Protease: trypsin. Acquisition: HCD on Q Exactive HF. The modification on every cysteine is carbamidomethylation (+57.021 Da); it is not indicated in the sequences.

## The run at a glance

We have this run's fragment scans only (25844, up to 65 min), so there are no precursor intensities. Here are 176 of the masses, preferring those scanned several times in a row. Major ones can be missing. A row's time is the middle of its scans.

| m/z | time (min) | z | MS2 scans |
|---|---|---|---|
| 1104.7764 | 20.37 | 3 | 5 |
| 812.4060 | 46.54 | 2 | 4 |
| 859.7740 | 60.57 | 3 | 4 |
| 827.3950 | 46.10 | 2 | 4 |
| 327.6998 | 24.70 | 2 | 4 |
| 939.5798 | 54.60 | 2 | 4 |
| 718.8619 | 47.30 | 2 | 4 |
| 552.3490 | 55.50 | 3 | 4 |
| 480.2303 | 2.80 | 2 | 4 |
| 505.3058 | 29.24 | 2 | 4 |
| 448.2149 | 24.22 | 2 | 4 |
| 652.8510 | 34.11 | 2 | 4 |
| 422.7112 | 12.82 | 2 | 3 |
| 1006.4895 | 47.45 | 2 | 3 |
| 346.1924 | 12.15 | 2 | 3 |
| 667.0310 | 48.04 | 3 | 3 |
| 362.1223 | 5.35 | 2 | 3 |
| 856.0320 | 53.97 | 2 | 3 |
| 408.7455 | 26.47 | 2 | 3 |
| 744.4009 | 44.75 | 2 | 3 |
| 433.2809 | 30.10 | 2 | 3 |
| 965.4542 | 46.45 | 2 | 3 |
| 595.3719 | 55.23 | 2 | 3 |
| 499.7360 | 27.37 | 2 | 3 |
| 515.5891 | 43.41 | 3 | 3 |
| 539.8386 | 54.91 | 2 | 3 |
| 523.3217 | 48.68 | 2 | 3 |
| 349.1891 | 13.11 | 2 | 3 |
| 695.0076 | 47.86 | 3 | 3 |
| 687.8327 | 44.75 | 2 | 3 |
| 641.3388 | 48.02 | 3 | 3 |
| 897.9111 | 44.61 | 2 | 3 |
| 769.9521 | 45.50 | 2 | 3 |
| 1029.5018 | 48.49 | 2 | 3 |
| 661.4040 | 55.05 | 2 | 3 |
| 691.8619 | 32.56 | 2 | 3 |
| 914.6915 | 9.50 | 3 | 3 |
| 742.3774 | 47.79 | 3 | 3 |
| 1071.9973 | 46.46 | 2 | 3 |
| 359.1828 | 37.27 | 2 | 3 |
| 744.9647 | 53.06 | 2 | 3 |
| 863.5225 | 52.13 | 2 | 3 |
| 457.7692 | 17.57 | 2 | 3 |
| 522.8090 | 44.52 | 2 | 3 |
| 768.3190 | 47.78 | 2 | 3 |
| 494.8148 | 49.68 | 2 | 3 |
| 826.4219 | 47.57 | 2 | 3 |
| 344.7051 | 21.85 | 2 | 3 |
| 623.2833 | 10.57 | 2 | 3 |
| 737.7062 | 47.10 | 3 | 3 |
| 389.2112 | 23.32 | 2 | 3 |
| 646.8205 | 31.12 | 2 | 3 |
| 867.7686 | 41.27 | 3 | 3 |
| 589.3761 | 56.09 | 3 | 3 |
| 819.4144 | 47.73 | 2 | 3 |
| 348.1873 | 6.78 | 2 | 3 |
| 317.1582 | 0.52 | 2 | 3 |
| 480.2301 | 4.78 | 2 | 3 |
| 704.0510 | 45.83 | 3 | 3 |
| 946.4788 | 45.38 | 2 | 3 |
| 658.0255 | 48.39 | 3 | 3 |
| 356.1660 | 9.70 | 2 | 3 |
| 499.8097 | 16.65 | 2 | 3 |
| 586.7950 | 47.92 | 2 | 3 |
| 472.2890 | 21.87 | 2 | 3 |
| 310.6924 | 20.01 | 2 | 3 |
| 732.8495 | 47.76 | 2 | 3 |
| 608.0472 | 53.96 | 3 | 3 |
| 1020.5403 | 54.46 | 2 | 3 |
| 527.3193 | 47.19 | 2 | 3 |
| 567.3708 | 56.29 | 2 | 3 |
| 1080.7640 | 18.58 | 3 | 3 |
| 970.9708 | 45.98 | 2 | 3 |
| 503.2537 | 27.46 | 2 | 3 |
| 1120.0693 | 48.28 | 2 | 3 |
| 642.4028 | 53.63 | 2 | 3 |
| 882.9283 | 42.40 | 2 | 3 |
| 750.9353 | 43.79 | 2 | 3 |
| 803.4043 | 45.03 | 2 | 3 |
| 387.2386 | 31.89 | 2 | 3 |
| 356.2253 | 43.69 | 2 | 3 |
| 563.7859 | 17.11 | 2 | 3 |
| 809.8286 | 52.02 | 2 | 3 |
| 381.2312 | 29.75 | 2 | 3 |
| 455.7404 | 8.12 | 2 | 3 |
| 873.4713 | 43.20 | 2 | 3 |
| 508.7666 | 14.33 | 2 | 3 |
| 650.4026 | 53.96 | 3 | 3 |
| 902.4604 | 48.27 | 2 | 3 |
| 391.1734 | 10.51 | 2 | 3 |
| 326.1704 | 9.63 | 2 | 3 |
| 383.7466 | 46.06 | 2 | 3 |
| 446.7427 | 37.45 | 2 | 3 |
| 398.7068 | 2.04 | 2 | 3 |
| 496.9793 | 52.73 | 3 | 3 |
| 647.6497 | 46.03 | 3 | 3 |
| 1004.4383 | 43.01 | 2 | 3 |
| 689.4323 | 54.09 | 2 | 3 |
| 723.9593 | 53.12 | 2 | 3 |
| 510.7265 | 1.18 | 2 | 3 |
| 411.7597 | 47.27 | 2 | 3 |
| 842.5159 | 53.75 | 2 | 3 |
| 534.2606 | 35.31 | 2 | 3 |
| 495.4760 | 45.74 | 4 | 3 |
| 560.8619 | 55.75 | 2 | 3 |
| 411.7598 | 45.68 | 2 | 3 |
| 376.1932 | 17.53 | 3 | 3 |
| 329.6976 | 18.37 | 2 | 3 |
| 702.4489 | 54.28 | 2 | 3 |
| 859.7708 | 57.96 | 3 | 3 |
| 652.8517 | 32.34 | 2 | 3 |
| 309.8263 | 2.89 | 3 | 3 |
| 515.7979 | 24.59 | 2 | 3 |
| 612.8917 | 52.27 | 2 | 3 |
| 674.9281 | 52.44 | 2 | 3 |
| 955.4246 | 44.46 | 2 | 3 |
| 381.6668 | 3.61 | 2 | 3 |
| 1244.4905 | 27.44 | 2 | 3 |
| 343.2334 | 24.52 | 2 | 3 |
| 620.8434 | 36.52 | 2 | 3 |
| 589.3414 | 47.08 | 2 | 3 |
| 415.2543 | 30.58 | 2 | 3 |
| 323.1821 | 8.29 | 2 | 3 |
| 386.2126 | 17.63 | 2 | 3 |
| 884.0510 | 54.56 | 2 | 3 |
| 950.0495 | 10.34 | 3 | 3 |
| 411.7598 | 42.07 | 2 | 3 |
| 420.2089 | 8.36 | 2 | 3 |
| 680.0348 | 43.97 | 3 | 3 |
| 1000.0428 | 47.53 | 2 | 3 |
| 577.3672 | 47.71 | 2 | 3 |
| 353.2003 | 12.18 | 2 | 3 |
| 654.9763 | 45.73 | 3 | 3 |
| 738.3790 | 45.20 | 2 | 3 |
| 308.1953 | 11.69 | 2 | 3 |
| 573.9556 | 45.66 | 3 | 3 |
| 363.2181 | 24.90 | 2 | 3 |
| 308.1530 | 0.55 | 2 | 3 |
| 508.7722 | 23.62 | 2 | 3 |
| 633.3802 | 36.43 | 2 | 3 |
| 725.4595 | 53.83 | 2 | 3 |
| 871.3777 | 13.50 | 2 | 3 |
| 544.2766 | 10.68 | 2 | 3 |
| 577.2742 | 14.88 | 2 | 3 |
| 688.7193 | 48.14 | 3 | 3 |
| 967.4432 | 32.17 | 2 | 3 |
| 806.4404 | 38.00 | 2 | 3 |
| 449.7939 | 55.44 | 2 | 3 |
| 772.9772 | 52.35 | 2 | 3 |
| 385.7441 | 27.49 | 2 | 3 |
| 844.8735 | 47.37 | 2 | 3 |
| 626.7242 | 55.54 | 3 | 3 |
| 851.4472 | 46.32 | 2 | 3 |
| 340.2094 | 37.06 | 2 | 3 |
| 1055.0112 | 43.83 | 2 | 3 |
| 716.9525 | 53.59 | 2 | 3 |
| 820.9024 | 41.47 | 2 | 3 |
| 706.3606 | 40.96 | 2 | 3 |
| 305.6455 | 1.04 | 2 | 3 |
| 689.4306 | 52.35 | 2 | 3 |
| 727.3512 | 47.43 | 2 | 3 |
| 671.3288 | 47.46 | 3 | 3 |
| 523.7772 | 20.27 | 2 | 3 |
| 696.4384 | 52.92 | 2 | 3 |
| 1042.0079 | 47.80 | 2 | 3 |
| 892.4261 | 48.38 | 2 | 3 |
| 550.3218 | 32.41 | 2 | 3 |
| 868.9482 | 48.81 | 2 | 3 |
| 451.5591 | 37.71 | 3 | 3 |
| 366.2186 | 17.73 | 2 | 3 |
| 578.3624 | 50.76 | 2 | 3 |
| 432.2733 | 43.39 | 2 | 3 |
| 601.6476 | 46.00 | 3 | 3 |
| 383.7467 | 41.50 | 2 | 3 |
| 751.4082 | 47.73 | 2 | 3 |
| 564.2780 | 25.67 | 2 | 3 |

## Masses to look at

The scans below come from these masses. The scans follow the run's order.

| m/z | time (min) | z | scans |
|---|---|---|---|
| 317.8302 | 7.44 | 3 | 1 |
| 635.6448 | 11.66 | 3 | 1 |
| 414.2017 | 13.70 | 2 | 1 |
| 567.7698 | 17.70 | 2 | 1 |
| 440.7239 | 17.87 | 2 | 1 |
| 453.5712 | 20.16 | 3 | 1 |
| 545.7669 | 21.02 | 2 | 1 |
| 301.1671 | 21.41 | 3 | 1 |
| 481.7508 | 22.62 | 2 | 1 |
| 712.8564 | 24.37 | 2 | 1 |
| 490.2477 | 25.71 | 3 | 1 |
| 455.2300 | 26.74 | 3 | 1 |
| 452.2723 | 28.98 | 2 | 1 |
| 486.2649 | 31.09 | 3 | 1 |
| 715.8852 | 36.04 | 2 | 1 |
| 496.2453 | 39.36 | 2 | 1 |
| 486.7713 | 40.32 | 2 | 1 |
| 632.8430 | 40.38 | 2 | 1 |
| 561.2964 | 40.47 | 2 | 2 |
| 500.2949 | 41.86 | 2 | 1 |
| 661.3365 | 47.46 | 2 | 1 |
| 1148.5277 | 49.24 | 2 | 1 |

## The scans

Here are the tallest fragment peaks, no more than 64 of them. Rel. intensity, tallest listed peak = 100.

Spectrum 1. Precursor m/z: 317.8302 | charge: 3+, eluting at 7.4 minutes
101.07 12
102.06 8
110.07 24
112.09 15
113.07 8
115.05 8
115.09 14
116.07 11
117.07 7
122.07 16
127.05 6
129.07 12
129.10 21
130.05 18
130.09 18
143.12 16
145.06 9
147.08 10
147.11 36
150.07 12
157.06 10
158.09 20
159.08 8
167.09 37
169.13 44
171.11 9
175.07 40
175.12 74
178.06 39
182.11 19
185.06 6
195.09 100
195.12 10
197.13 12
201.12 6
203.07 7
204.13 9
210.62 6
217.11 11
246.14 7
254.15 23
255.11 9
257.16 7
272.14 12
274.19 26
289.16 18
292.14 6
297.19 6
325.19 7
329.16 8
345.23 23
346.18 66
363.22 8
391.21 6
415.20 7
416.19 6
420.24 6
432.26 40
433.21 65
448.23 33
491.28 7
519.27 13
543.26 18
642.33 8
Peptide: GHPVGASGNR [99%]
Peaks accounted for:
101.07 12 internal GA-CO
102.06 8 n/a
110.07 24 Imm-H
112.09 15 Imm-R-NH3
113.07 8 n/a
115.05 8 n/a
115.09 14 n/a
116.07 11 n/a
117.07 7 internal SG-CO
122.07 16 n/a
127.05 6 internal SG-H2O
129.07 12 internal GA
129.10 21 n/a
130.05 18 n/a
130.09 18 n/a
143.12 16 n/a
145.06 9 internal SG
147.08 10 n/a
147.11 36 n/a
150.07 12 n/a
157.06 10 n/a
158.09 20 y1-NH3+
159.08 8 internal AS
167.09 37 a2+
169.13 44 internal PV-CO
171.11 9 n/a
175.07 40 n/a
175.12 74 y1+
178.06 39 n/a
182.11 19 n/a
185.06 6 n/a
195.09 100 b2+
195.12 10 n/a
197.13 12 internal PV
201.12 6 n/a
203.07 7 n/a
204.13 9 n/a
210.62 6 n/a
217.11 11 y4++
246.14 7 n/a
254.15 23 internal PVG
255.11 9 n/a
257.16 7 n/a
272.14 12 y2-NH3+
274.19 26 n/a
289.16 18 y2+
292.14 6 b3+
297.19 6 n/a
325.19 7 internal PVGA
329.16 8 y3-NH3+
345.23 23 n/a
346.18 66 y3+
363.22 8 a4+
391.21 6 b4+
415.20 7 y4-H2O+
416.19 6 y4-NH3+
420.24 6 a5+
432.26 40 n/a
433.21 65 y4+
448.23 33 b5+
491.28 7 a6+
519.27 13 b6+
543.26 18 y6-H2O+
642.33 8 y7-H2O+

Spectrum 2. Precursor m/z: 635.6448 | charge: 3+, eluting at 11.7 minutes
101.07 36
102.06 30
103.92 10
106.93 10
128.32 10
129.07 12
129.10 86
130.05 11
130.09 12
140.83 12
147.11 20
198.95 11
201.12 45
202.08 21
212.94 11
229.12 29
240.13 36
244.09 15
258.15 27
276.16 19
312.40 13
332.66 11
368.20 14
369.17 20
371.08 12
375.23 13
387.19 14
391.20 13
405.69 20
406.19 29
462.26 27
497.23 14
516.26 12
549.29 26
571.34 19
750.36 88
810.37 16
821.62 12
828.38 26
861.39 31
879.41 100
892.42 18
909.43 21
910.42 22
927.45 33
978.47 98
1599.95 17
Peptide: EKEQQQGVVENSSSVEK [99%]
Peaks accounted for:
101.07 36 Imm-Q
102.06 30 a1+
103.92 10 n/a
106.93 10 n/a
128.32 10 n/a
129.07 12 n/a
129.10 86 y1-H2O+
130.05 11 n/a
130.09 12 y1-NH3+
140.83 12 n/a
147.11 20 y1+
198.95 11 n/a
201.12 45 internal VE-CO
202.08 21 internal NS
212.94 11 n/a
229.12 29 internal VE
240.13 36 b2-H2O+
244.09 15 internal EN
258.15 27 b2+
276.16 19 y2+
312.40 13 n/a
332.66 11 n/a
368.20 14 n/a
369.17 20 b3-H2O+
371.08 12 n/a
375.23 13 y3+
387.19 14 b3+
391.20 13 n/a
405.69 20 b7-H2O++
406.19 29 b7-NH3++
462.26 27 y4+
497.23 14 b4-H2O+
516.26 12 n/a
549.29 26 y5+
571.34 19 n/a
750.36 88 y7+
810.37 16 b7-H2O+
821.62 12 n/a
828.38 26 b7+
861.39 31 y8-H2O+
879.41 100 y8+
892.42 18 n/a
909.43 21 b8-H2O+
910.42 22 b8-NH3+
927.45 33 b8+
978.47 98 y9+
1599.95 17 n/a

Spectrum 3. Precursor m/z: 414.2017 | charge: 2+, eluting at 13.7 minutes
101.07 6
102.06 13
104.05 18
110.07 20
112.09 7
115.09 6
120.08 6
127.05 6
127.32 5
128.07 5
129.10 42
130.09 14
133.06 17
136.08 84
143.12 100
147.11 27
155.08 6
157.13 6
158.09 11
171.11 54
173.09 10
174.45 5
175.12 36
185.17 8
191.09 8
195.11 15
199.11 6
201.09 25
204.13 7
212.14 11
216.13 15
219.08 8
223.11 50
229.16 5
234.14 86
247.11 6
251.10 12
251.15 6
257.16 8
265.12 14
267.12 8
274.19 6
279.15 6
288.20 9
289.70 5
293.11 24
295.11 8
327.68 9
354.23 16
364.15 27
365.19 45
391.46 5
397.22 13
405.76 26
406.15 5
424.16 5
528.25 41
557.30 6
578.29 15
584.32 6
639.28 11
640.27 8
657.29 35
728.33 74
Peptide: VAEYMSK [99%]
Peaks accounted for:
101.07 6 n/a
102.06 13 Imm-E
104.05 18 Imm-M
110.07 20 n/a
112.09 7 n/a
115.09 6 n/a
120.08 6 n/a
127.05 6 n/a
127.32 5 n/a
128.07 5 n/a
129.10 42 y1-H2O+
130.09 14 y1-NH3+
133.06 17 n/a
136.08 84 Imm-Y
143.12 100 a2+
147.11 27 y1+
155.08 6 n/a
157.13 6 n/a
158.09 11 n/a
171.11 54 b2+
173.09 10 internal AE-CO
174.45 5 n/a
175.12 36 n/a
185.17 8 n/a
191.09 8 internal MS-CO
195.11 15 n/a
199.11 6 n/a
201.09 25 internal AE
204.13 7 n/a
212.14 11 n/a
216.13 15 y2-H2O+
219.08 8 internal MS
223.11 50 n/a
229.16 5 n/a
234.14 86 y2+
247.11 6 n/a
251.10 12 n/a
251.15 6 n/a
257.16 8 n/a
265.12 14 internal EY-CO
267.12 8 internal YM-CO
274.19 6 n/a
279.15 6 n/a
288.20 9 n/a
289.70 5 n/a
293.11 24 internal EY
295.11 8 internal YM
327.68 9 n/a
354.23 16 n/a
364.15 27 internal AEY
365.19 45 y3+
391.46 5 n/a
397.22 13 n/a
405.76 26 n/a
406.15 5 internal EYM-H2O
424.16 5 internal EYM
528.25 41 y4+
557.30 6 n/a
578.29 15 n/a
584.32 6 n/a
639.28 11 y5-H2O+
640.27 8 n/a
657.29 35 y5+
728.33 74 y6+

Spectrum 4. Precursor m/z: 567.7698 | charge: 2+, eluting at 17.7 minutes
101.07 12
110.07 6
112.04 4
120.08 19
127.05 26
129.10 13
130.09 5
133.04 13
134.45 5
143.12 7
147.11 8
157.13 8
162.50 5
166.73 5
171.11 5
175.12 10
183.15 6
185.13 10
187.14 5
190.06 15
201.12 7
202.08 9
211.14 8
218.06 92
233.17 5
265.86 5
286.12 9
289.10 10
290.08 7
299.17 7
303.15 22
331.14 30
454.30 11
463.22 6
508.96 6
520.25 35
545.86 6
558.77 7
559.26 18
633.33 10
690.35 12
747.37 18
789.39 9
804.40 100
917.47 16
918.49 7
Peptide: CGIGGGIGGGSSR [99%]
Peaks accounted for:
101.07 12 n/a
110.07 6 n/a
112.04 4 n/a
120.08 19 n/a
127.05 26 n/a
129.10 13 n/a
130.09 5 n/a
133.04 13 a1+
134.45 5 n/a
143.12 7 internal GI-CO
147.11 8 n/a
157.13 8 n/a
162.50 5 n/a
166.73 5 n/a
171.11 5 internal GI
175.12 10 y1+
183.15 6 n/a
185.13 10 n/a
187.14 5 n/a
190.06 15 a2+
201.12 7 n/a
202.08 9 internal GGS
211.14 8 n/a
218.06 92 b2+
233.17 5 n/a
265.86 5 n/a
286.12 9 n/a
289.10 10 n/a
290.08 7 n/a
299.17 7 n/a
303.15 22 a3+
331.14 30 b3+
454.30 11 n/a
463.22 6 y5+
508.96 6 n/a
520.25 35 y6+
545.86 6 n/a
558.77 7 prec-H2O++
559.26 18 n/a
633.33 10 y7+
690.35 12 y8+
747.37 18 y9+
789.39 9 n/a
804.40 100 y10+
917.47 16 y11+
918.49 7 n/a

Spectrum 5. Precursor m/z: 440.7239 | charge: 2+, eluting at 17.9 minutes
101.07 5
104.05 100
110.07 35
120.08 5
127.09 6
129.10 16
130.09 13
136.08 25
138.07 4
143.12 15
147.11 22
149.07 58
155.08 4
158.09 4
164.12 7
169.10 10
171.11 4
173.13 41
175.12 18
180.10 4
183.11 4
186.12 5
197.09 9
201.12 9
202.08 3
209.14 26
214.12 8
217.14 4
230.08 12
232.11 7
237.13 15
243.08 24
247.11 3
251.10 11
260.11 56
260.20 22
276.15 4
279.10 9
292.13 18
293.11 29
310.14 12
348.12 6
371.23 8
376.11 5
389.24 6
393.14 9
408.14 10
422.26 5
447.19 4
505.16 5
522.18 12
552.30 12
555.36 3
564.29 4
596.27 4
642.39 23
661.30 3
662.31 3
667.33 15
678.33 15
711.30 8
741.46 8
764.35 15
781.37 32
Peptide: VNDYEIK [99%]
Peaks accounted for:
101.07 5 n/a
104.05 100 n/a
110.07 35 n/a
120.08 5 n/a
127.09 6 n/a
129.10 16 y1-H2O+
130.09 13 y1-NH3+
136.08 25 Imm-Y
138.07 4 n/a
143.12 15 n/a
147.11 22 y1+
149.07 58 n/a
155.08 4 n/a
158.09 4 n/a
164.12 7 n/a
169.10 10 n/a
171.11 4 n/a
173.13 41 n/a
175.12 18 n/a
180.10 4 n/a
183.11 4 n/a
186.12 5 a2+
197.09 9 b2-NH3+
201.12 9 n/a
202.08 3 n/a
209.14 26 n/a
214.12 8 b2+
217.14 4 n/a
230.08 12 n/a
232.11 7 n/a
237.13 15 n/a
243.08 24 n/a
247.11 3 n/a
251.10 11 n/a
260.11 56 n/a
260.20 22 y2+
276.15 4 n/a
279.10 9 n/a
292.13 18 n/a
293.11 29 n/a
310.14 12 n/a
348.12 6 n/a
371.23 8 y3-H2O+
376.11 5 n/a
389.24 6 y3+
393.14 9 internal NDY
408.14 10 internal DYE
422.26 5 n/a
447.19 4 n/a
505.16 5 n/a
522.18 12 internal NDYE
552.30 12 y4+
555.36 3 n/a
564.29 4 n/a
596.27 4 n/a
642.39 23 n/a
661.30 3 n/a
662.31 3 n/a
667.33 15 y5+
678.33 15 n/a
711.30 8 n/a
741.46 8 n/a
764.35 15 y6-NH3+
781.37 32 y6+

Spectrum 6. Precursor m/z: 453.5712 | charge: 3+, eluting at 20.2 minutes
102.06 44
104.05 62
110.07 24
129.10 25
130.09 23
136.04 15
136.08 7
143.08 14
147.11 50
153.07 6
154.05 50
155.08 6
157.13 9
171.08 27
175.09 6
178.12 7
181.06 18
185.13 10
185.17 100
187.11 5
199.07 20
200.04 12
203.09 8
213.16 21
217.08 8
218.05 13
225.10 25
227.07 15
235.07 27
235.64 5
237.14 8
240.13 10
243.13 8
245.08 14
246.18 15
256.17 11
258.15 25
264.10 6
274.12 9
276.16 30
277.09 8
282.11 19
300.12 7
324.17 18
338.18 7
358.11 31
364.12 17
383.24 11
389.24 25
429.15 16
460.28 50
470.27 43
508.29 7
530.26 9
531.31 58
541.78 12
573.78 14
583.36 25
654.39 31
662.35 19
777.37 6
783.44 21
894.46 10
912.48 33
Peptide: IVSM[Oxidation]EEAISHVK [99%]
Peaks accounted for:
102.06 44 Imm-E
104.05 62 Imm-M
110.07 24 Imm-H
129.10 25 y1-H2O+
130.09 23 y1-NH3+
136.04 15 n/a
136.08 7 n/a
143.08 14 n/a
147.11 50 y1+
153.07 6 n/a
154.05 50 n/a
155.08 6 n/a
157.13 9 n/a
171.08 27 n/a
175.09 6 n/a
178.12 7 n/a
181.06 18 n/a
185.13 10 n/a
185.17 100 a2+
187.11 5 n/a
199.07 20 n/a
200.04 12 n/a
203.09 8 n/a
213.16 21 b2+
217.08 8 n/a
218.05 13 n/a
225.10 25 n/a
227.07 15 n/a
235.07 27 n/a
235.64 5 y4++
237.14 8 n/a
240.13 10 n/a
243.13 8 n/a
245.08 14 n/a
246.18 15 y2+
256.17 11 n/a
258.15 25 n/a
264.10 6 n/a
274.12 9 n/a
276.16 30 n/a
277.09 8 n/a
282.11 19 n/a
300.12 7 n/a
324.17 18 internal SHV
338.18 7 internal ISH
358.11 31 n/a
364.12 17 internal SM[Oxidation]E
383.24 11 y3+
389.24 25 n/a
429.15 16 n/a
460.28 50 n/a
470.27 43 y4+
508.29 7 n/a
530.26 9 y9++
531.31 58 n/a
541.78 12 y10-CH4SO++
573.78 14 y10++
583.36 25 y5+
654.39 31 y6+
662.35 19 n/a
777.37 6 n/a
783.44 21 y7+
894.46 10 y8-H2O+
912.48 33 y8+

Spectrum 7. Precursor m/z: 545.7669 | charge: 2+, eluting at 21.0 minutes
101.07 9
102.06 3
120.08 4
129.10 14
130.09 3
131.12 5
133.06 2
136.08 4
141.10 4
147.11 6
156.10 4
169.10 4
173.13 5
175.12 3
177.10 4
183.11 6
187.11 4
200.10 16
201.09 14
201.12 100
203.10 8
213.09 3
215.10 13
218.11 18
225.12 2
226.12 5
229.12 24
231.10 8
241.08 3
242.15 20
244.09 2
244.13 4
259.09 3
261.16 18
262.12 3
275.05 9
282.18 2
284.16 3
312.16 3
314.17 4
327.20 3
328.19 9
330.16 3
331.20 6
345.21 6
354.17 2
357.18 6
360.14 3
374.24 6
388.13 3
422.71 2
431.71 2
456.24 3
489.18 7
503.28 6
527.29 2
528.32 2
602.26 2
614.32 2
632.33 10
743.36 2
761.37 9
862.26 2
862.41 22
Peptide: DLTEEEINK [99%]
Peaks accounted for:
101.07 9 n/a
102.06 3 Imm-E
120.08 4 n/a
129.10 14 y1-H2O+
130.09 3 y1-NH3+
131.12 5 n/a
133.06 2 n/a
136.08 4 n/a
141.10 4 n/a
147.11 6 y1+
156.10 4 n/a
169.10 4 n/a
173.13 5 n/a
175.12 3 n/a
177.10 4 n/a
183.11 6 n/a
187.11 4 n/a
200.10 16 n/a
201.09 14 n/a
201.12 100 a2+
203.10 8 internal TE-CO
213.09 3 internal TE-H2O
215.10 13 n/a
218.11 18 n/a
225.12 2 n/a
226.12 5 n/a
229.12 24 b2+
231.10 8 internal TE
241.08 3 internal EE-H2O
242.15 20 n/a
244.09 2 n/a
244.13 4 y2-NH3+
259.09 3 internal EE
261.16 18 y2+
262.12 3 n/a
275.05 9 n/a
282.18 2 n/a
284.16 3 n/a
312.16 3 b3-H2O+
314.17 4 n/a
327.20 3 n/a
328.19 9 n/a
330.16 3 b3+
331.20 6 n/a
345.21 6 n/a
354.17 2 n/a
357.18 6 internal EIN
360.14 3 internal TEE
374.24 6 y3+
388.13 3 internal EEE
422.71 2 y7-H2O++
431.71 2 y7++
456.24 3 n/a
489.18 7 internal TEEE
503.28 6 y4+
527.29 2 n/a
528.32 2 n/a
602.26 2 n/a
614.32 2 y5-H2O+
632.33 10 y5+
743.36 2 y6-H2O+
761.37 9 y6+
862.26 2 n/a
862.41 22 y7+

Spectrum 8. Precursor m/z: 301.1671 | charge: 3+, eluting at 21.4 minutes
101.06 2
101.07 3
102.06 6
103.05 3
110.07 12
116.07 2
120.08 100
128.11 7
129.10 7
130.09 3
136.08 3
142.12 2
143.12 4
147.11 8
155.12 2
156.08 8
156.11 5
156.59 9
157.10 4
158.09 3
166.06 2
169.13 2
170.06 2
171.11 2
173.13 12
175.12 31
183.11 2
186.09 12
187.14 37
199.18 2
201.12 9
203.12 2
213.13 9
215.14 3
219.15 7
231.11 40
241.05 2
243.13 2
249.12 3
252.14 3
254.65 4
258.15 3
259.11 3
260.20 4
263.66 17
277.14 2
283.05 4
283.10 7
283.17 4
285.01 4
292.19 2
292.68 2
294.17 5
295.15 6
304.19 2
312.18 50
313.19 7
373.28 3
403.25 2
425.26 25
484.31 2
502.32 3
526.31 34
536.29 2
Peptide: EFVTIHR [99%]
Peaks accounted for:
101.06 2 n/a
101.07 3 n/a
102.06 6 a1+
103.05 3 n/a
110.07 12 Imm-H
116.07 2 n/a
120.08 100 Imm-F
128.11 7 n/a
129.10 7 n/a
130.09 3 n/a
136.08 3 n/a
142.12 2 n/a
143.12 4 n/a
147.11 8 n/a
155.12 2 n/a
156.08 8 n/a
156.11 5 n/a
156.59 9 y2++
157.10 4 y2++ iso1
158.09 3 y1-NH3+
166.06 2 n/a
169.13 2 n/a
170.06 2 n/a
171.11 2 n/a
173.13 12 internal VT-CO
175.12 31 y1+
183.11 2 internal VT-H2O
186.09 12 n/a
187.14 37 internal TI-CO
199.18 2 n/a
201.12 9 internal VT
203.12 2 n/a
213.13 9 y3++
215.14 3 internal TI
219.15 7 n/a
231.11 40 n/a
241.05 2 n/a
243.13 2 n/a
249.12 3 a2+
252.14 3 n/a
254.65 4 y4-H2O++
258.15 3 y6+++
259.11 3 b2-H2O+
260.20 4 n/a
263.66 17 y4++
277.14 2 n/a
283.05 4 n/a
283.10 7 n/a
283.17 4 n/a
285.01 4 n/a
292.19 2 n/a
292.68 2 n/a
294.17 5 y2-H2O+
295.15 6 y2-NH3+
304.19 2 y5-H2O++
312.18 50 y2+
313.19 7 y5++
373.28 3 n/a
403.25 2 n/a
425.26 25 y3+
484.31 2 n/a
502.32 3 n/a
526.31 34 y4+
536.29 2 n/a

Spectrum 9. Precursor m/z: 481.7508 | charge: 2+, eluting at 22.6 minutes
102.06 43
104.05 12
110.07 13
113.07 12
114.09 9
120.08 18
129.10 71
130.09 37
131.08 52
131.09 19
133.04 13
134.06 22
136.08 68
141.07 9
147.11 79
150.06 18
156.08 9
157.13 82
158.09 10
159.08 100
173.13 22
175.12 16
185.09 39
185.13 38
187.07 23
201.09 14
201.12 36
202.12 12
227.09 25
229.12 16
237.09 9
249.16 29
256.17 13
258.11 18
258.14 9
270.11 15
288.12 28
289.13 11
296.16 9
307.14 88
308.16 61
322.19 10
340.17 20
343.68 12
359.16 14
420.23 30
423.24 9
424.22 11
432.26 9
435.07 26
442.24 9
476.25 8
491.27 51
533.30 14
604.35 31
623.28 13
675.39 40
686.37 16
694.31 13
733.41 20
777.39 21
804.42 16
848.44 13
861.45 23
Peptide: TGEALALCK [99%]
Peaks accounted for:
102.06 43 Imm-E
104.05 12 n/a
110.07 13 n/a
113.07 12 n/a
114.09 9 n/a
120.08 18 n/a
129.10 71 y1-H2O+
130.09 37 y1-NH3+
131.08 52 a2+
131.09 19 n/a
133.04 13 Imm-C(cam)
134.06 22 n/a
136.08 68 n/a
141.07 9 b2-H2O+
147.11 79 y1+
150.06 18 n/a
156.08 9 n/a
157.13 82 n/a
158.09 10 n/a
159.08 100 b2+
173.13 22 n/a
175.12 16 n/a
185.09 39 n/a
185.13 38 n/a
187.07 23 n/a
201.09 14 n/a
201.12 36 n/a
202.12 12 n/a
227.09 25 n/a
229.12 16 n/a
237.09 9 n/a
249.16 29 n/a
256.17 13 internal ALA
258.11 18 internal GEA
258.14 9 n/a
270.11 15 b3-H2O+
288.12 28 b3+
289.13 11 y2-H2O+
296.16 9 n/a
307.14 88 y2+
308.16 61 n/a
322.19 10 n/a
340.17 20 n/a
343.68 12 n/a
359.16 14 b4+
420.23 30 y3+
423.24 9 n/a
424.22 11 n/a
432.26 9 n/a
435.07 26 n/a
442.24 9 n/a
476.25 8 n/a
491.27 51 y4+
533.30 14 n/a
604.35 31 y5+
623.28 13 n/a
675.39 40 y6+
686.37 16 n/a
694.31 13 n/a
733.41 20 n/a
777.39 21 n/a
804.42 16 y7+
848.44 13 n/a
861.45 23 y8+

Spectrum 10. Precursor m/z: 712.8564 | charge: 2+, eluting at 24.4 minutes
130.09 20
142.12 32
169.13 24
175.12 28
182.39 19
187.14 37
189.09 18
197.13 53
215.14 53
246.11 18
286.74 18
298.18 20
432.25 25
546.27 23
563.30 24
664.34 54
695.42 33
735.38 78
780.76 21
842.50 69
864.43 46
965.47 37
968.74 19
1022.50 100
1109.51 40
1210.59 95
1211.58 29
Peptide: LTTSGTEATMSAVR [99%]
Peaks accounted for:
130.09 20 n/a
142.12 32 n/a
169.13 24 n/a
175.12 28 y1+
182.39 19 n/a
187.14 37 a2+
189.09 18 internal TS
197.13 53 b2-H2O+
215.14 53 b2+
246.11 18 internal TSG
286.74 18 n/a
298.18 20 b3-H2O+
432.25 25 y4+
546.27 23 y5-NH3+
563.30 24 y5+
664.34 54 y6+
695.42 33 n/a
735.38 78 y7+
780.76 21 n/a
842.50 69 n/a
864.43 46 y8+
965.47 37 y9+
968.74 19 n/a
1022.50 100 y10+
1109.51 40 y11+
1210.59 95 y12+
1211.58 29 n/a

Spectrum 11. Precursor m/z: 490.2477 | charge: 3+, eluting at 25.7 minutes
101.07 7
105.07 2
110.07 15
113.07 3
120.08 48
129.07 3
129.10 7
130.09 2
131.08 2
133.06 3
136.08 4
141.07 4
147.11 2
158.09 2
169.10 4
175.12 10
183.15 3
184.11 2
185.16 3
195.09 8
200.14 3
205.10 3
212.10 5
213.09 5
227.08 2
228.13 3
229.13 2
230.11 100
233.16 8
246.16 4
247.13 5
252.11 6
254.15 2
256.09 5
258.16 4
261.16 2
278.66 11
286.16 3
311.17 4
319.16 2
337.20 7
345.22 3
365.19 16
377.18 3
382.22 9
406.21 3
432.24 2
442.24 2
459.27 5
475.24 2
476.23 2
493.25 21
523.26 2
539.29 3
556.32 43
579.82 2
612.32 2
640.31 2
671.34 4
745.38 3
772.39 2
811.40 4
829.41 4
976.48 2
Peptide: HGGIQFGTDPNVAR [99%]
Peaks accounted for:
101.07 7 Imm-Q
105.07 2 n/a
110.07 15 Imm-H
113.07 3 n/a
120.08 48 Imm-F
129.07 3 n/a
129.10 7 n/a
130.09 2 n/a
131.08 2 n/a
133.06 3 n/a
136.08 4 n/a
141.07 4 n/a
147.11 2 n/a
158.09 2 y1-NH3+
169.10 4 n/a
175.12 10 y1+
183.15 3 n/a
184.11 2 internal PN-CO
185.16 3 n/a
195.09 8 b2+
200.14 3 n/a
205.10 3 internal FG
212.10 5 internal PN
213.09 5 internal DP
227.08 2 n/a
228.13 3 internal GGI
229.13 2 y2-NH3+
230.11 100 n/a
233.16 8 n/a
246.16 4 y2+
247.13 5 b5++
252.11 6 b3+
254.15 2 n/a
256.09 5 n/a
258.16 4 n/a
261.16 2 n/a
278.66 11 y5++
286.16 3 n/a
311.17 4 internal PNV
319.16 2 n/a
337.20 7 a4+
345.22 3 y3+
365.19 16 b4+
377.18 3 n/a
382.22 9 n/a
406.21 3 y8-H2O++
432.24 2 n/a
442.24 2 y4-NH3+
459.27 5 y4+
475.24 2 b5-H2O+
476.23 2 b5-NH3+
493.25 21 b5+
523.26 2 n/a
539.29 3 y5-NH3+
556.32 43 y5+
579.82 2 n/a
612.32 2 a6+
640.31 2 b6+
671.34 4 y6+
745.38 3 n/a
772.39 2 y7+
811.40 4 y8-H2O+
829.41 4 y8+
976.48 2 y9+

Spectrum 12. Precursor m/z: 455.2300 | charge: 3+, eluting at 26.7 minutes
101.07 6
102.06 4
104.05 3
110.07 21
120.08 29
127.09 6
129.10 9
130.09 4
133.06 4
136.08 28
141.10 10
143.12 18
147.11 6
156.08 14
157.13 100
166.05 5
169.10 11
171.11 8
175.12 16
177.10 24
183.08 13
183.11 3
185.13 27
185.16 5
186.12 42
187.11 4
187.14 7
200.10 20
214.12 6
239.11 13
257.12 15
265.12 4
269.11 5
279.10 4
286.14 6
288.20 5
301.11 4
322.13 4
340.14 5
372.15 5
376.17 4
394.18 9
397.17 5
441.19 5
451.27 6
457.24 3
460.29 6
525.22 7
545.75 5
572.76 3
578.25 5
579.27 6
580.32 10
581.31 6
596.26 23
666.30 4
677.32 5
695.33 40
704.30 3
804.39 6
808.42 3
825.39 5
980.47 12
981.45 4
Peptide: AIAQGDLVAMHTH [99%]
Peaks accounted for:
101.07 6 Imm-Q
102.06 4 n/a
104.05 3 Imm-M
110.07 21 Imm-H
120.08 29 n/a
127.09 6 n/a
129.10 9 n/a
130.09 4 n/a
133.06 4 n/a
136.08 28 n/a
141.10 10 n/a
143.12 18 internal VA-CO
147.11 6 n/a
156.08 14 y1+
157.13 100 a2+
166.05 5 n/a
169.10 11 n/a
171.11 8 internal VA
175.12 16 n/a
177.10 24 n/a
183.08 13 n/a
183.11 3 n/a
185.13 27 b2+
185.16 5 n/a
186.12 42 n/a
187.11 4 n/a
187.14 7 n/a
200.10 20 internal AQ
214.12 6 n/a
239.11 13 y2-H2O+
257.12 15 y2+
265.12 4 n/a
269.11 5 internal MH
279.10 4 n/a
286.14 6 internal GDL
288.20 5 n/a
301.11 4 internal QGD
322.13 4 n/a
340.14 5 internal AMH
372.15 5 internal AQGD
376.17 4 y3-H2O+
394.18 9 y3+
397.17 5 n/a
441.19 5 internal AMHT
451.27 6 n/a
457.24 3 n/a
460.29 6 n/a
525.22 7 y4+
545.75 5 y10-H2O++
572.76 3 n/a
578.25 5 y5-H2O+
579.27 6 n/a
580.32 10 n/a
581.31 6 n/a
596.26 23 y5+
666.30 4 n/a
677.32 5 y6-H2O+
695.33 40 y6+
704.30 3 n/a
804.39 6 n/a
808.42 3 y7+
825.39 5 n/a
980.47 12 y9+
981.45 4 n/a

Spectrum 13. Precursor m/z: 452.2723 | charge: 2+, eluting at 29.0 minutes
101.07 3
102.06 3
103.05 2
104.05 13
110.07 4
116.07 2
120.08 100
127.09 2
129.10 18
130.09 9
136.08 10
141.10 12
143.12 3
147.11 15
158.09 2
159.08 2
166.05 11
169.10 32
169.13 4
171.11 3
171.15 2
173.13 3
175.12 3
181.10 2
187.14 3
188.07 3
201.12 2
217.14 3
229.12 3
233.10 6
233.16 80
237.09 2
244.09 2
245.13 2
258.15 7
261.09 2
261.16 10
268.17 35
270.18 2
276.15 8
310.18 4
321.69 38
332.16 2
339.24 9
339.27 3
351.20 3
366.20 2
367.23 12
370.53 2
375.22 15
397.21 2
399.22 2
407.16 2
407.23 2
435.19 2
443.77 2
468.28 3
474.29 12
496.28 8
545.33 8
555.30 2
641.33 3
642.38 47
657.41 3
Peptide: FIPAVVEK selected as M+1 [99%]
Peaks accounted for:
101.07 3 n/a
102.06 3 Imm-E
103.05 2 n/a
104.05 13 n/a
110.07 4 n/a
116.07 2 n/a
120.08 100 Imm-F
127.09 2 n/a
129.10 18 y1-H2O+
130.09 9 y1-NH3+
136.08 10 n/a
141.10 12 internal PA-CO
143.12 3 internal AV-CO
147.11 15 y1+
158.09 2 n/a
159.08 2 n/a
166.05 11 n/a
169.10 32 internal PA
169.13 4 n/a
171.11 3 internal AV
171.15 2 n/a
173.13 3 n/a
175.12 3 n/a
181.10 2 n/a
187.14 3 n/a
188.07 3 n/a
201.12 2 internal VE-CO
217.14 3 n/a
229.12 3 internal VE
233.10 6 n/a
233.16 80 a2+
237.09 2 n/a
244.09 2 n/a
245.13 2 n/a
258.15 7 y2-H2O+
261.09 2 n/a
261.16 10 b2+
268.17 35 internal PAV
270.18 2 internal AVV
276.15 8 y2+
310.18 4 n/a
321.69 38 y6++
332.16 2 n/a
339.24 9 n/a
339.27 3 n/a
351.20 3 n/a
366.20 2 n/a
367.23 12 internal PAVV
370.53 2 n/a
375.22 15 y3+
397.21 2 n/a
399.22 2 internal AVVE
407.16 2 n/a
407.23 2 n/a
435.19 2 n/a
443.77 2 n/a
468.28 3 n/a
474.29 12 y4+
496.28 8 internal PAVVE
545.33 8 y5+
555.30 2 n/a
641.33 3 n/a
642.38 47 y6+
657.41 3 n/a

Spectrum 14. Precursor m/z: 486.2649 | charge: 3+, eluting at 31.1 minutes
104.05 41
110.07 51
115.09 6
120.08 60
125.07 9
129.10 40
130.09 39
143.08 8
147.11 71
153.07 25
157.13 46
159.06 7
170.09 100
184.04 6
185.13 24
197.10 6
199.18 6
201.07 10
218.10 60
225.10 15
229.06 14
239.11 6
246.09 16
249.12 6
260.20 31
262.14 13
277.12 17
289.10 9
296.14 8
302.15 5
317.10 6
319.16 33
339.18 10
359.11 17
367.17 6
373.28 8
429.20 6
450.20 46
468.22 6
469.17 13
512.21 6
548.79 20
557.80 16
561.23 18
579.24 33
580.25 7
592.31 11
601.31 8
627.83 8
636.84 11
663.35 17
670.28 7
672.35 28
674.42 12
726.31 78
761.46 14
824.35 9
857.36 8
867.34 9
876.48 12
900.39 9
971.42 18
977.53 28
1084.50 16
Peptide: IAASHTDSPGFLIK [99%]
Peaks accounted for:
104.05 41 n/a
110.07 51 Imm-H
115.09 6 internal AA-CO
120.08 60 Imm-F
125.07 9 n/a
129.10 40 y1-H2O+
130.09 39 y1-NH3+
143.08 8 internal AA
147.11 71 y1+
153.07 25 n/a
157.13 46 a2+
159.06 7 n/a
170.09 100 n/a
184.04 6 n/a
185.13 24 b2+
197.10 6 internal SH-CO
199.18 6 n/a
201.07 10 n/a
218.10 60 n/a
225.10 15 internal SH
229.06 14 n/a
239.11 6 internal HT
246.09 16 n/a
249.12 6 n/a
260.20 31 y2+
262.14 13 n/a
277.12 17 n/a
289.10 9 n/a
296.14 8 internal ASH
302.15 5 internal PGF
317.10 6 n/a
319.16 33 n/a
339.18 10 n/a
359.11 17 n/a
367.17 6 internal AASH
373.28 8 y3+
429.20 6 n/a
450.20 46 n/a
468.22 6 n/a
469.17 13 n/a
512.21 6 n/a
548.79 20 y10-H2O++
557.80 16 y10++
561.23 18 n/a
579.24 33 n/a
580.25 7 n/a
592.31 11 y11-H2O++
601.31 8 y11++
627.83 8 y12-H2O++
636.84 11 y12++
663.35 17 y13-H2O++
670.28 7 n/a
672.35 28 y13++
674.42 12 y6+
726.31 78 n/a
761.46 14 y7+
824.35 9 n/a
857.36 8 n/a
867.34 9 n/a
876.48 12 y8+
900.39 9 n/a
971.42 18 n/a
977.53 28 y9+
1084.50 16 b11+

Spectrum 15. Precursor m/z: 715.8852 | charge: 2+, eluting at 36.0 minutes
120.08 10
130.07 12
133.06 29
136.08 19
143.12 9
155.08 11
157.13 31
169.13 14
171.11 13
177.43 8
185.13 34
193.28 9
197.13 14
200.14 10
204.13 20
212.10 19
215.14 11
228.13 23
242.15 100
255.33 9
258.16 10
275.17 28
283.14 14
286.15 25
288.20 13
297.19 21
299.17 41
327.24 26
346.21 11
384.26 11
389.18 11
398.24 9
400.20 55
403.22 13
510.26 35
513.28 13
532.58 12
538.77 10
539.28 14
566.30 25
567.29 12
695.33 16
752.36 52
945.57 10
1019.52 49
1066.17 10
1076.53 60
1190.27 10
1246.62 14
Peptide: IAGLGPGIGEGYAAGK [99%]
Peaks accounted for:
120.08 10 n/a
130.07 12 n/a
133.06 29 n/a
136.08 19 Imm-Y
143.12 9 internal GL-CO
155.08 11 internal GP
157.13 31 a2+
169.13 14 n/a
171.11 13 internal GL
177.43 8 n/a
185.13 34 b2+
193.28 9 n/a
197.13 14 n/a
200.14 10 n/a
204.13 20 y2+
212.10 19 internal GPG
215.14 11 n/a
228.13 23 internal GLG
242.15 100 b3+
255.33 9 n/a
258.16 10 n/a
275.17 28 y3+
283.14 14 n/a
286.15 25 n/a
288.20 13 n/a
297.19 21 n/a
299.17 41 internal AGLG
327.24 26 n/a
346.21 11 y4+
384.26 11 n/a
389.18 11 n/a
398.24 9 n/a
400.20 55 n/a
403.22 13 n/a
510.26 35 y11++
513.28 13 n/a
532.58 12 n/a
538.77 10 y12++
539.28 14 n/a
566.30 25 y6+
567.29 12 n/a
695.33 16 n/a
752.36 52 y8+
945.57 10 n/a
1019.52 49 y11+
1066.17 10 n/a
1076.53 60 y12+
1190.27 10 n/a
1246.62 14 n/a

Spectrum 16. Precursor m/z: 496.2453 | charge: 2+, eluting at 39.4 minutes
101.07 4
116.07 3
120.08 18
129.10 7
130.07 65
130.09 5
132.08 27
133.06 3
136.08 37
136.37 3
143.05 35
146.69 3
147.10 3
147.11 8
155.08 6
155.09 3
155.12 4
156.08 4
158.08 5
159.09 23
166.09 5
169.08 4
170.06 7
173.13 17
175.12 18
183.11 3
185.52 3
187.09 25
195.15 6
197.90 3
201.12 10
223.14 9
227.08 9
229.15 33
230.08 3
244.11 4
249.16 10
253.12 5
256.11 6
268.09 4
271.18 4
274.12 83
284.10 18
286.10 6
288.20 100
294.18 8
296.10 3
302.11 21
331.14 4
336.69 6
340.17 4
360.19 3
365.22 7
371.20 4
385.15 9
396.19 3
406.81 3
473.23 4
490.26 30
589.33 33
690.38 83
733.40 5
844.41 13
Peptide: DWTVSDLR [98%]
Peaks accounted for:
101.07 4 n/a
116.07 3 n/a
120.08 18 n/a
129.10 7 n/a
130.07 65 n/a
130.09 5 n/a
132.08 27 n/a
133.06 3 n/a
136.08 37 n/a
136.37 3 n/a
143.05 35 n/a
146.69 3 n/a
147.10 3 n/a
147.11 8 n/a
155.08 6 n/a
155.09 3 n/a
155.12 4 n/a
156.08 4 n/a
158.08 5 n/a
159.09 23 Imm-W
166.09 5 n/a
169.08 4 n/a
170.06 7 n/a
173.13 17 internal TV-CO
175.12 18 y1+
183.11 3 internal TV-H2O
185.52 3 n/a
187.09 25 n/a
195.15 6 n/a
197.90 3 n/a
201.12 10 internal TV
223.14 9 n/a
227.08 9 n/a
229.15 33 n/a
230.08 3 n/a
244.11 4 n/a
249.16 10 n/a
253.12 5 n/a
256.11 6 n/a
268.09 4 n/a
271.18 4 y2-NH3+
274.12 83 a2+
284.10 18 b2-H2O+
286.10 6 n/a
288.20 100 y2+
294.18 8 n/a
296.10 3 n/a
302.11 21 b2+
331.14 4 n/a
336.69 6 y6-H2O++
340.17 4 n/a
360.19 3 n/a
365.22 7 n/a
371.20 4 n/a
385.15 9 b3-H2O+
396.19 3 n/a
406.81 3 n/a
473.23 4 y4-NH3+
490.26 30 y4+
589.33 33 y5+
690.38 83 y6+
733.40 5 n/a
844.41 13 n/a

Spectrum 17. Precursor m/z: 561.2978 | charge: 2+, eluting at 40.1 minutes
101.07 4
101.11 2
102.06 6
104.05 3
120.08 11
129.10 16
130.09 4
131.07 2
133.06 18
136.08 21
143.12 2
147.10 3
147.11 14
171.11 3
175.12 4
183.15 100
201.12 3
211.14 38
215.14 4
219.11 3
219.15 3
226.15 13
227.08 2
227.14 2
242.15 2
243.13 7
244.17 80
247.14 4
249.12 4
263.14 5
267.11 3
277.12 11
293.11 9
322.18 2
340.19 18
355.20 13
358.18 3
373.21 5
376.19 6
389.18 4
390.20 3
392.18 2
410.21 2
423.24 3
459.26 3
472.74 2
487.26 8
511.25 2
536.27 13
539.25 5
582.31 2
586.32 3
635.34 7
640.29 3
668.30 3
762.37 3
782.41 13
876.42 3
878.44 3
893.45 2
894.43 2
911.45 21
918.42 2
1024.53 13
Peptide: PLEFVYEPK [99%]
Peaks accounted for:
101.07 4 n/a
101.11 2 Imm-K
102.06 6 Imm-E
104.05 3 n/a
120.08 11 Imm-F
129.10 16 y1-H2O+
130.09 4 y1-NH3+
131.07 2 n/a
133.06 18 n/a
136.08 21 Imm-Y
143.12 2 n/a
147.10 3 n/a
147.11 14 y1+
171.11 3 n/a
175.12 4 n/a
183.15 100 a2+
201.12 3 n/a
211.14 38 b2+
215.14 4 internal LE-CO
219.11 3 n/a
219.15 3 internal FV-CO
226.15 13 y2-H2O+
227.08 2 n/a
227.14 2 y2-NH3+
242.15 2 n/a
243.13 7 internal LE
244.17 80 y2+
247.14 4 internal FV
249.12 4 internal EF-CO
263.14 5 internal VY
267.11 3 n/a
277.12 11 internal EF
293.11 9 internal YE
322.18 2 n/a
340.19 18 b3+
355.20 13 y3-H2O+
358.18 3 internal EFV-H2O
373.21 5 y3+
376.19 6 internal EFV
389.18 4 n/a
390.20 3 internal LEF
392.18 2 internal VYE
410.21 2 internal FVY
423.24 3 n/a
459.26 3 a4+
472.74 2 n/a
487.26 8 b4+
511.25 2 n/a
536.27 13 y4+
539.25 5 internal EFVY
582.31 2 n/a
586.32 3 b5+
635.34 7 y5+
640.29 3 n/a
668.30 3 n/a
762.37 3 n/a
782.41 13 y6+
876.42 3 n/a
878.44 3 n/a
893.45 2 y7-H2O+
894.43 2 y7-NH3+
911.45 21 y7+
918.42 2 n/a
1024.53 13 y8+

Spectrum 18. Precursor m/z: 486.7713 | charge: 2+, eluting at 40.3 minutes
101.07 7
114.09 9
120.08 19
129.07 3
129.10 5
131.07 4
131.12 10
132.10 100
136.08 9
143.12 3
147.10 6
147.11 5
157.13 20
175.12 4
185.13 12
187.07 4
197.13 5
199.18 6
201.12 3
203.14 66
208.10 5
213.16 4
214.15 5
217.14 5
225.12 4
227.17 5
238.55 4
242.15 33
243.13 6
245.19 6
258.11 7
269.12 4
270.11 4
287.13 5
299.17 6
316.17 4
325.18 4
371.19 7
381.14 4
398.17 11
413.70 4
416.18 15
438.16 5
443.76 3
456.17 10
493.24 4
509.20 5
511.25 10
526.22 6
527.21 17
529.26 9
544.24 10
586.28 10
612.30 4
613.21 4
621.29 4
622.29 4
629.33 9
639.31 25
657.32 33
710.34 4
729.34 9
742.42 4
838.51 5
Peptide: IQGTEGALAL [99%]
Peaks accounted for:
101.07 7 Imm-Q
114.09 9 y1-H2O+
120.08 19 n/a
129.07 3 internal GA
129.10 5 n/a
131.07 4 n/a
131.12 10 n/a
132.10 100 y1+
136.08 9 n/a
143.12 3 n/a
147.10 6 n/a
147.11 5 n/a
157.13 20 n/a
175.12 4 n/a
185.13 12 y2-H2O+
187.07 4 internal EG
197.13 5 n/a
199.18 6 n/a
201.12 3 n/a
203.14 66 y2+
208.10 5 n/a
213.16 4 n/a
214.15 5 a2+
217.14 5 n/a
225.12 4 b2-NH3+
227.17 5 n/a
238.55 4 n/a
242.15 33 b2+
243.13 6 n/a
245.19 6 n/a
258.11 7 internal EGA
269.12 4 internal QGT-H2O
270.11 4 n/a
287.13 5 internal QGT
299.17 6 b3+
316.17 4 n/a
325.18 4 n/a
371.19 7 internal EGAL
381.14 4 n/a
398.17 11 n/a
413.70 4 n/a
416.18 15 internal QGTE
438.16 5 n/a
443.76 3 n/a
456.17 10 n/a
493.24 4 n/a
509.20 5 n/a
511.25 10 b5-H2O+
526.22 6 n/a
527.21 17 n/a
529.26 9 b5+
544.24 10 n/a
586.28 10 b6+
612.30 4 n/a
613.21 4 n/a
621.29 4 n/a
622.29 4 n/a
629.33 9 a7+
639.31 25 b7-H2O+
657.32 33 b7+
710.34 4 n/a
729.34 9 n/a
742.42 4 n/a
838.51 5 n/a

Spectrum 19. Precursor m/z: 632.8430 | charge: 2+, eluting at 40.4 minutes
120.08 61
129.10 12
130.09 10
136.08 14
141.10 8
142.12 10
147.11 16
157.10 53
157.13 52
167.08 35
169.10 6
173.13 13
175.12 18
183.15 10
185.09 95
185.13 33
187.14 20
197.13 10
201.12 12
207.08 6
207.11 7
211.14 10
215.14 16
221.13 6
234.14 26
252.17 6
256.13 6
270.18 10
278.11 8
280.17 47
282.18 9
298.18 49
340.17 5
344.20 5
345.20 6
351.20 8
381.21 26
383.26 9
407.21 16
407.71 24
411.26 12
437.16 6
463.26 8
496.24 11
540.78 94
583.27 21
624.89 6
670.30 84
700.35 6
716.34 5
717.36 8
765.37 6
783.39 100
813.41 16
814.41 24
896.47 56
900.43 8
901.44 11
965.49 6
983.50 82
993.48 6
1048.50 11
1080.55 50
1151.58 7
Peptide: IAPSILSSDFSK [99%]
Peaks accounted for:
120.08 61 Imm-F
129.10 12 y1-H2O+
130.09 10 y1-NH3+
136.08 14 n/a
141.10 8 internal AP-CO
142.12 10 n/a
147.11 16 y1+
157.10 53 internal PS-CO
157.13 52 a2+
167.08 35 internal PS-H2O
169.10 6 internal AP
173.13 13 internal SI-CO
175.12 18 n/a
183.15 10 n/a
185.09 95 internal PS
185.13 33 b2+
187.14 20 n/a
197.13 10 n/a
201.12 12 internal SI
207.08 6 n/a
207.11 7 n/a
211.14 10 n/a
215.14 16 n/a
221.13 6 n/a
234.14 26 y2+
252.17 6 n/a
256.13 6 internal APS
270.18 10 n/a
278.11 8 n/a
280.17 47 internal PSI-H2O
282.18 9 b3+
298.18 49 internal PSI
340.17 5 n/a
344.20 5 n/a
345.20 6 n/a
351.20 8 b4-H2O+
381.21 26 y3+
383.26 9 n/a
407.21 16 n/a
407.71 24 n/a
411.26 12 internal PSIL
437.16 6 internal SSDF
463.26 8 n/a
496.24 11 y4+
540.78 94 y10++
583.27 21 y5+
624.89 6 n/a
670.30 84 y6+
700.35 6 n/a
716.34 5 n/a
717.36 8 n/a
765.37 6 y7-H2O+
783.39 100 y7+
813.41 16 n/a
814.41 24 n/a
896.47 56 y8+
900.43 8 n/a
901.44 11 n/a
965.49 6 y9-H2O+
983.50 82 y9+
993.48 6 n/a
1048.50 11 n/a
1080.55 50 y10+
1151.58 7 y11+

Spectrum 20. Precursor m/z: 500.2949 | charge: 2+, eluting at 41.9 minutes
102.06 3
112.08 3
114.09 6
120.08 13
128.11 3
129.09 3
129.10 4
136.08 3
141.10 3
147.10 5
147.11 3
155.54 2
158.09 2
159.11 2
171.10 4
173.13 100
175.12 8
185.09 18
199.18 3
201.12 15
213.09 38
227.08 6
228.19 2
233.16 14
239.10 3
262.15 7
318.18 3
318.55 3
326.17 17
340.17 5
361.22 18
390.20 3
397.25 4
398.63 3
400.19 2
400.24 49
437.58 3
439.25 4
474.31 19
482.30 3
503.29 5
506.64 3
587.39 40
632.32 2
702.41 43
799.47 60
Peptide: SIPDLLVSR [99%]
Peaks accounted for:
102.06 3 n/a
112.08 3 n/a
114.09 6 n/a
120.08 13 n/a
128.11 3 n/a
129.09 3 n/a
129.10 4 n/a
136.08 3 n/a
141.10 3 n/a
147.10 5 n/a
147.11 3 n/a
155.54 2 n/a
158.09 2 y1-NH3+
159.11 2 n/a
171.10 4 n/a
173.13 100 a2+
175.12 8 y1+
185.09 18 internal PD-CO
199.18 3 n/a
201.12 15 b2+
213.09 38 internal PD
227.08 6 n/a
228.19 2 n/a
233.16 14 n/a
239.10 3 n/a
262.15 7 y2+
318.18 3 n/a
318.55 3 n/a
326.17 17 internal IPD
340.17 5 n/a
361.22 18 y3+
390.20 3 n/a
397.25 4 n/a
398.63 3 n/a
400.19 2 n/a
400.24 49 y7++
437.58 3 n/a
439.25 4 internal IPDL
474.31 19 y4+
482.30 3 n/a
503.29 5 n/a
506.64 3 n/a
587.39 40 y5+
632.32 2 n/a
702.41 43 y6+
799.47 60 y7+

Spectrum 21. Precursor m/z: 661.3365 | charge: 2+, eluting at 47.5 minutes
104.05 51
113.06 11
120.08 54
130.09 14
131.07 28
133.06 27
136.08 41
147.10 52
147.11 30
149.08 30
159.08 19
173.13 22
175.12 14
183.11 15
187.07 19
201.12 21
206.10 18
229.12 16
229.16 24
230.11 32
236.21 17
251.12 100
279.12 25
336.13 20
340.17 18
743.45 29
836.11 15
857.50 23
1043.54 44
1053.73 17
Peptide: MFGENPICIIK [99%]
Peaks accounted for:
104.05 51 Imm-M
113.06 11 n/a
120.08 54 Imm-F
130.09 14 y1-NH3+
131.07 28 n/a
133.06 27 n/a
136.08 41 n/a
147.10 52 n/a
147.11 30 y1+
149.08 30 n/a
159.08 19 internal GE-CO
173.13 22 n/a
175.12 14 n/a
183.11 15 n/a
187.07 19 internal GE
201.12 21 n/a
206.10 18 n/a
229.12 16 n/a
229.16 24 n/a
230.11 32 n/a
236.21 17 n/a
251.12 100 a2+
279.12 25 b2+
336.13 20 b3+
340.17 18 n/a
743.45 29 y6+
836.11 15 n/a
857.50 23 y7+
1043.54 44 y9+
1053.73 17 n/a

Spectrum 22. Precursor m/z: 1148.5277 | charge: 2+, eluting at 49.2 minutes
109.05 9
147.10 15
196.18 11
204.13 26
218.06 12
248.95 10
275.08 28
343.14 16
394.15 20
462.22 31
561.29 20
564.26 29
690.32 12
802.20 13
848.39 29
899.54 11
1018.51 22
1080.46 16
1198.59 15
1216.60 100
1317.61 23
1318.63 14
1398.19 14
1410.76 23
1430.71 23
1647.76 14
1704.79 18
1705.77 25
Peptide: CGGFGLGGCLTPTGLGTEVEEGK [98%]
Peaks accounted for:
109.05 9 n/a
147.10 15 n/a
196.18 11 n/a
204.13 26 y2+
218.06 12 b2+
248.95 10 n/a
275.08 28 b3+
343.14 16 n/a
394.15 20 n/a
462.22 31 y4+
561.29 20 y5+
564.26 29 n/a
690.32 12 y6+
802.20 13 n/a
848.39 29 y8+
899.54 11 n/a
1018.51 22 y10+
1080.46 16 b11+
1198.59 15 y12-H2O+
1216.60 100 y12+
1317.61 23 n/a
1318.63 14 n/a
1398.19 14 n/a
1410.76 23 n/a
1430.71 23 y14+
1647.76 14 y16+
1704.79 18 y17+
1705.77 25 n/a

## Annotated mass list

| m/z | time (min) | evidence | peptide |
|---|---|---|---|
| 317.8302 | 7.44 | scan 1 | GHPVGASGNR |
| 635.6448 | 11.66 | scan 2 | EKEQQQGVVENSSSVEK |
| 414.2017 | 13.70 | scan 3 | VAEYMSK |
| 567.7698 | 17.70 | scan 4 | CGIGGGIGGGSSR |
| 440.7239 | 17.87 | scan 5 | VNDYEIK |
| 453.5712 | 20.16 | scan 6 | IVSM[Oxidation]EEAISHVK |
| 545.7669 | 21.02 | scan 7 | DLTEEEINK |
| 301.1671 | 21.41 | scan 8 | EFVTIHR |
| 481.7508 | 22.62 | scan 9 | TGEALALCK |
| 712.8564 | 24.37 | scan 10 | LTTSGTEATMSAVR |
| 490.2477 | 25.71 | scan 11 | HGGIQFGTDPNVAR |
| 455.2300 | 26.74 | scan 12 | AIAQGDLVAMHTH |
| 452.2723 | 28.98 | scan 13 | FIPAVVEK selected as M+1 |
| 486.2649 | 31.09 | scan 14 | IAASHTDSPGFLIK |
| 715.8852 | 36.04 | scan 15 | IAGLGPGIGEGYAAGK |
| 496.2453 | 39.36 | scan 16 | DWTVSDLR |
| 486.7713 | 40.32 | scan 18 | IQGTEGALAL |
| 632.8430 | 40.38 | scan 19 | IAPSILSSDFSK |
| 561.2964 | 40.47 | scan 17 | PLEFVYEPK |
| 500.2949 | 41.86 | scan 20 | SIPDLLVSR |
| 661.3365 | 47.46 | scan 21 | MFGENPICIIK |
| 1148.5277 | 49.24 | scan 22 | CGGFGLGGCLTPTGLGTEVEEGK |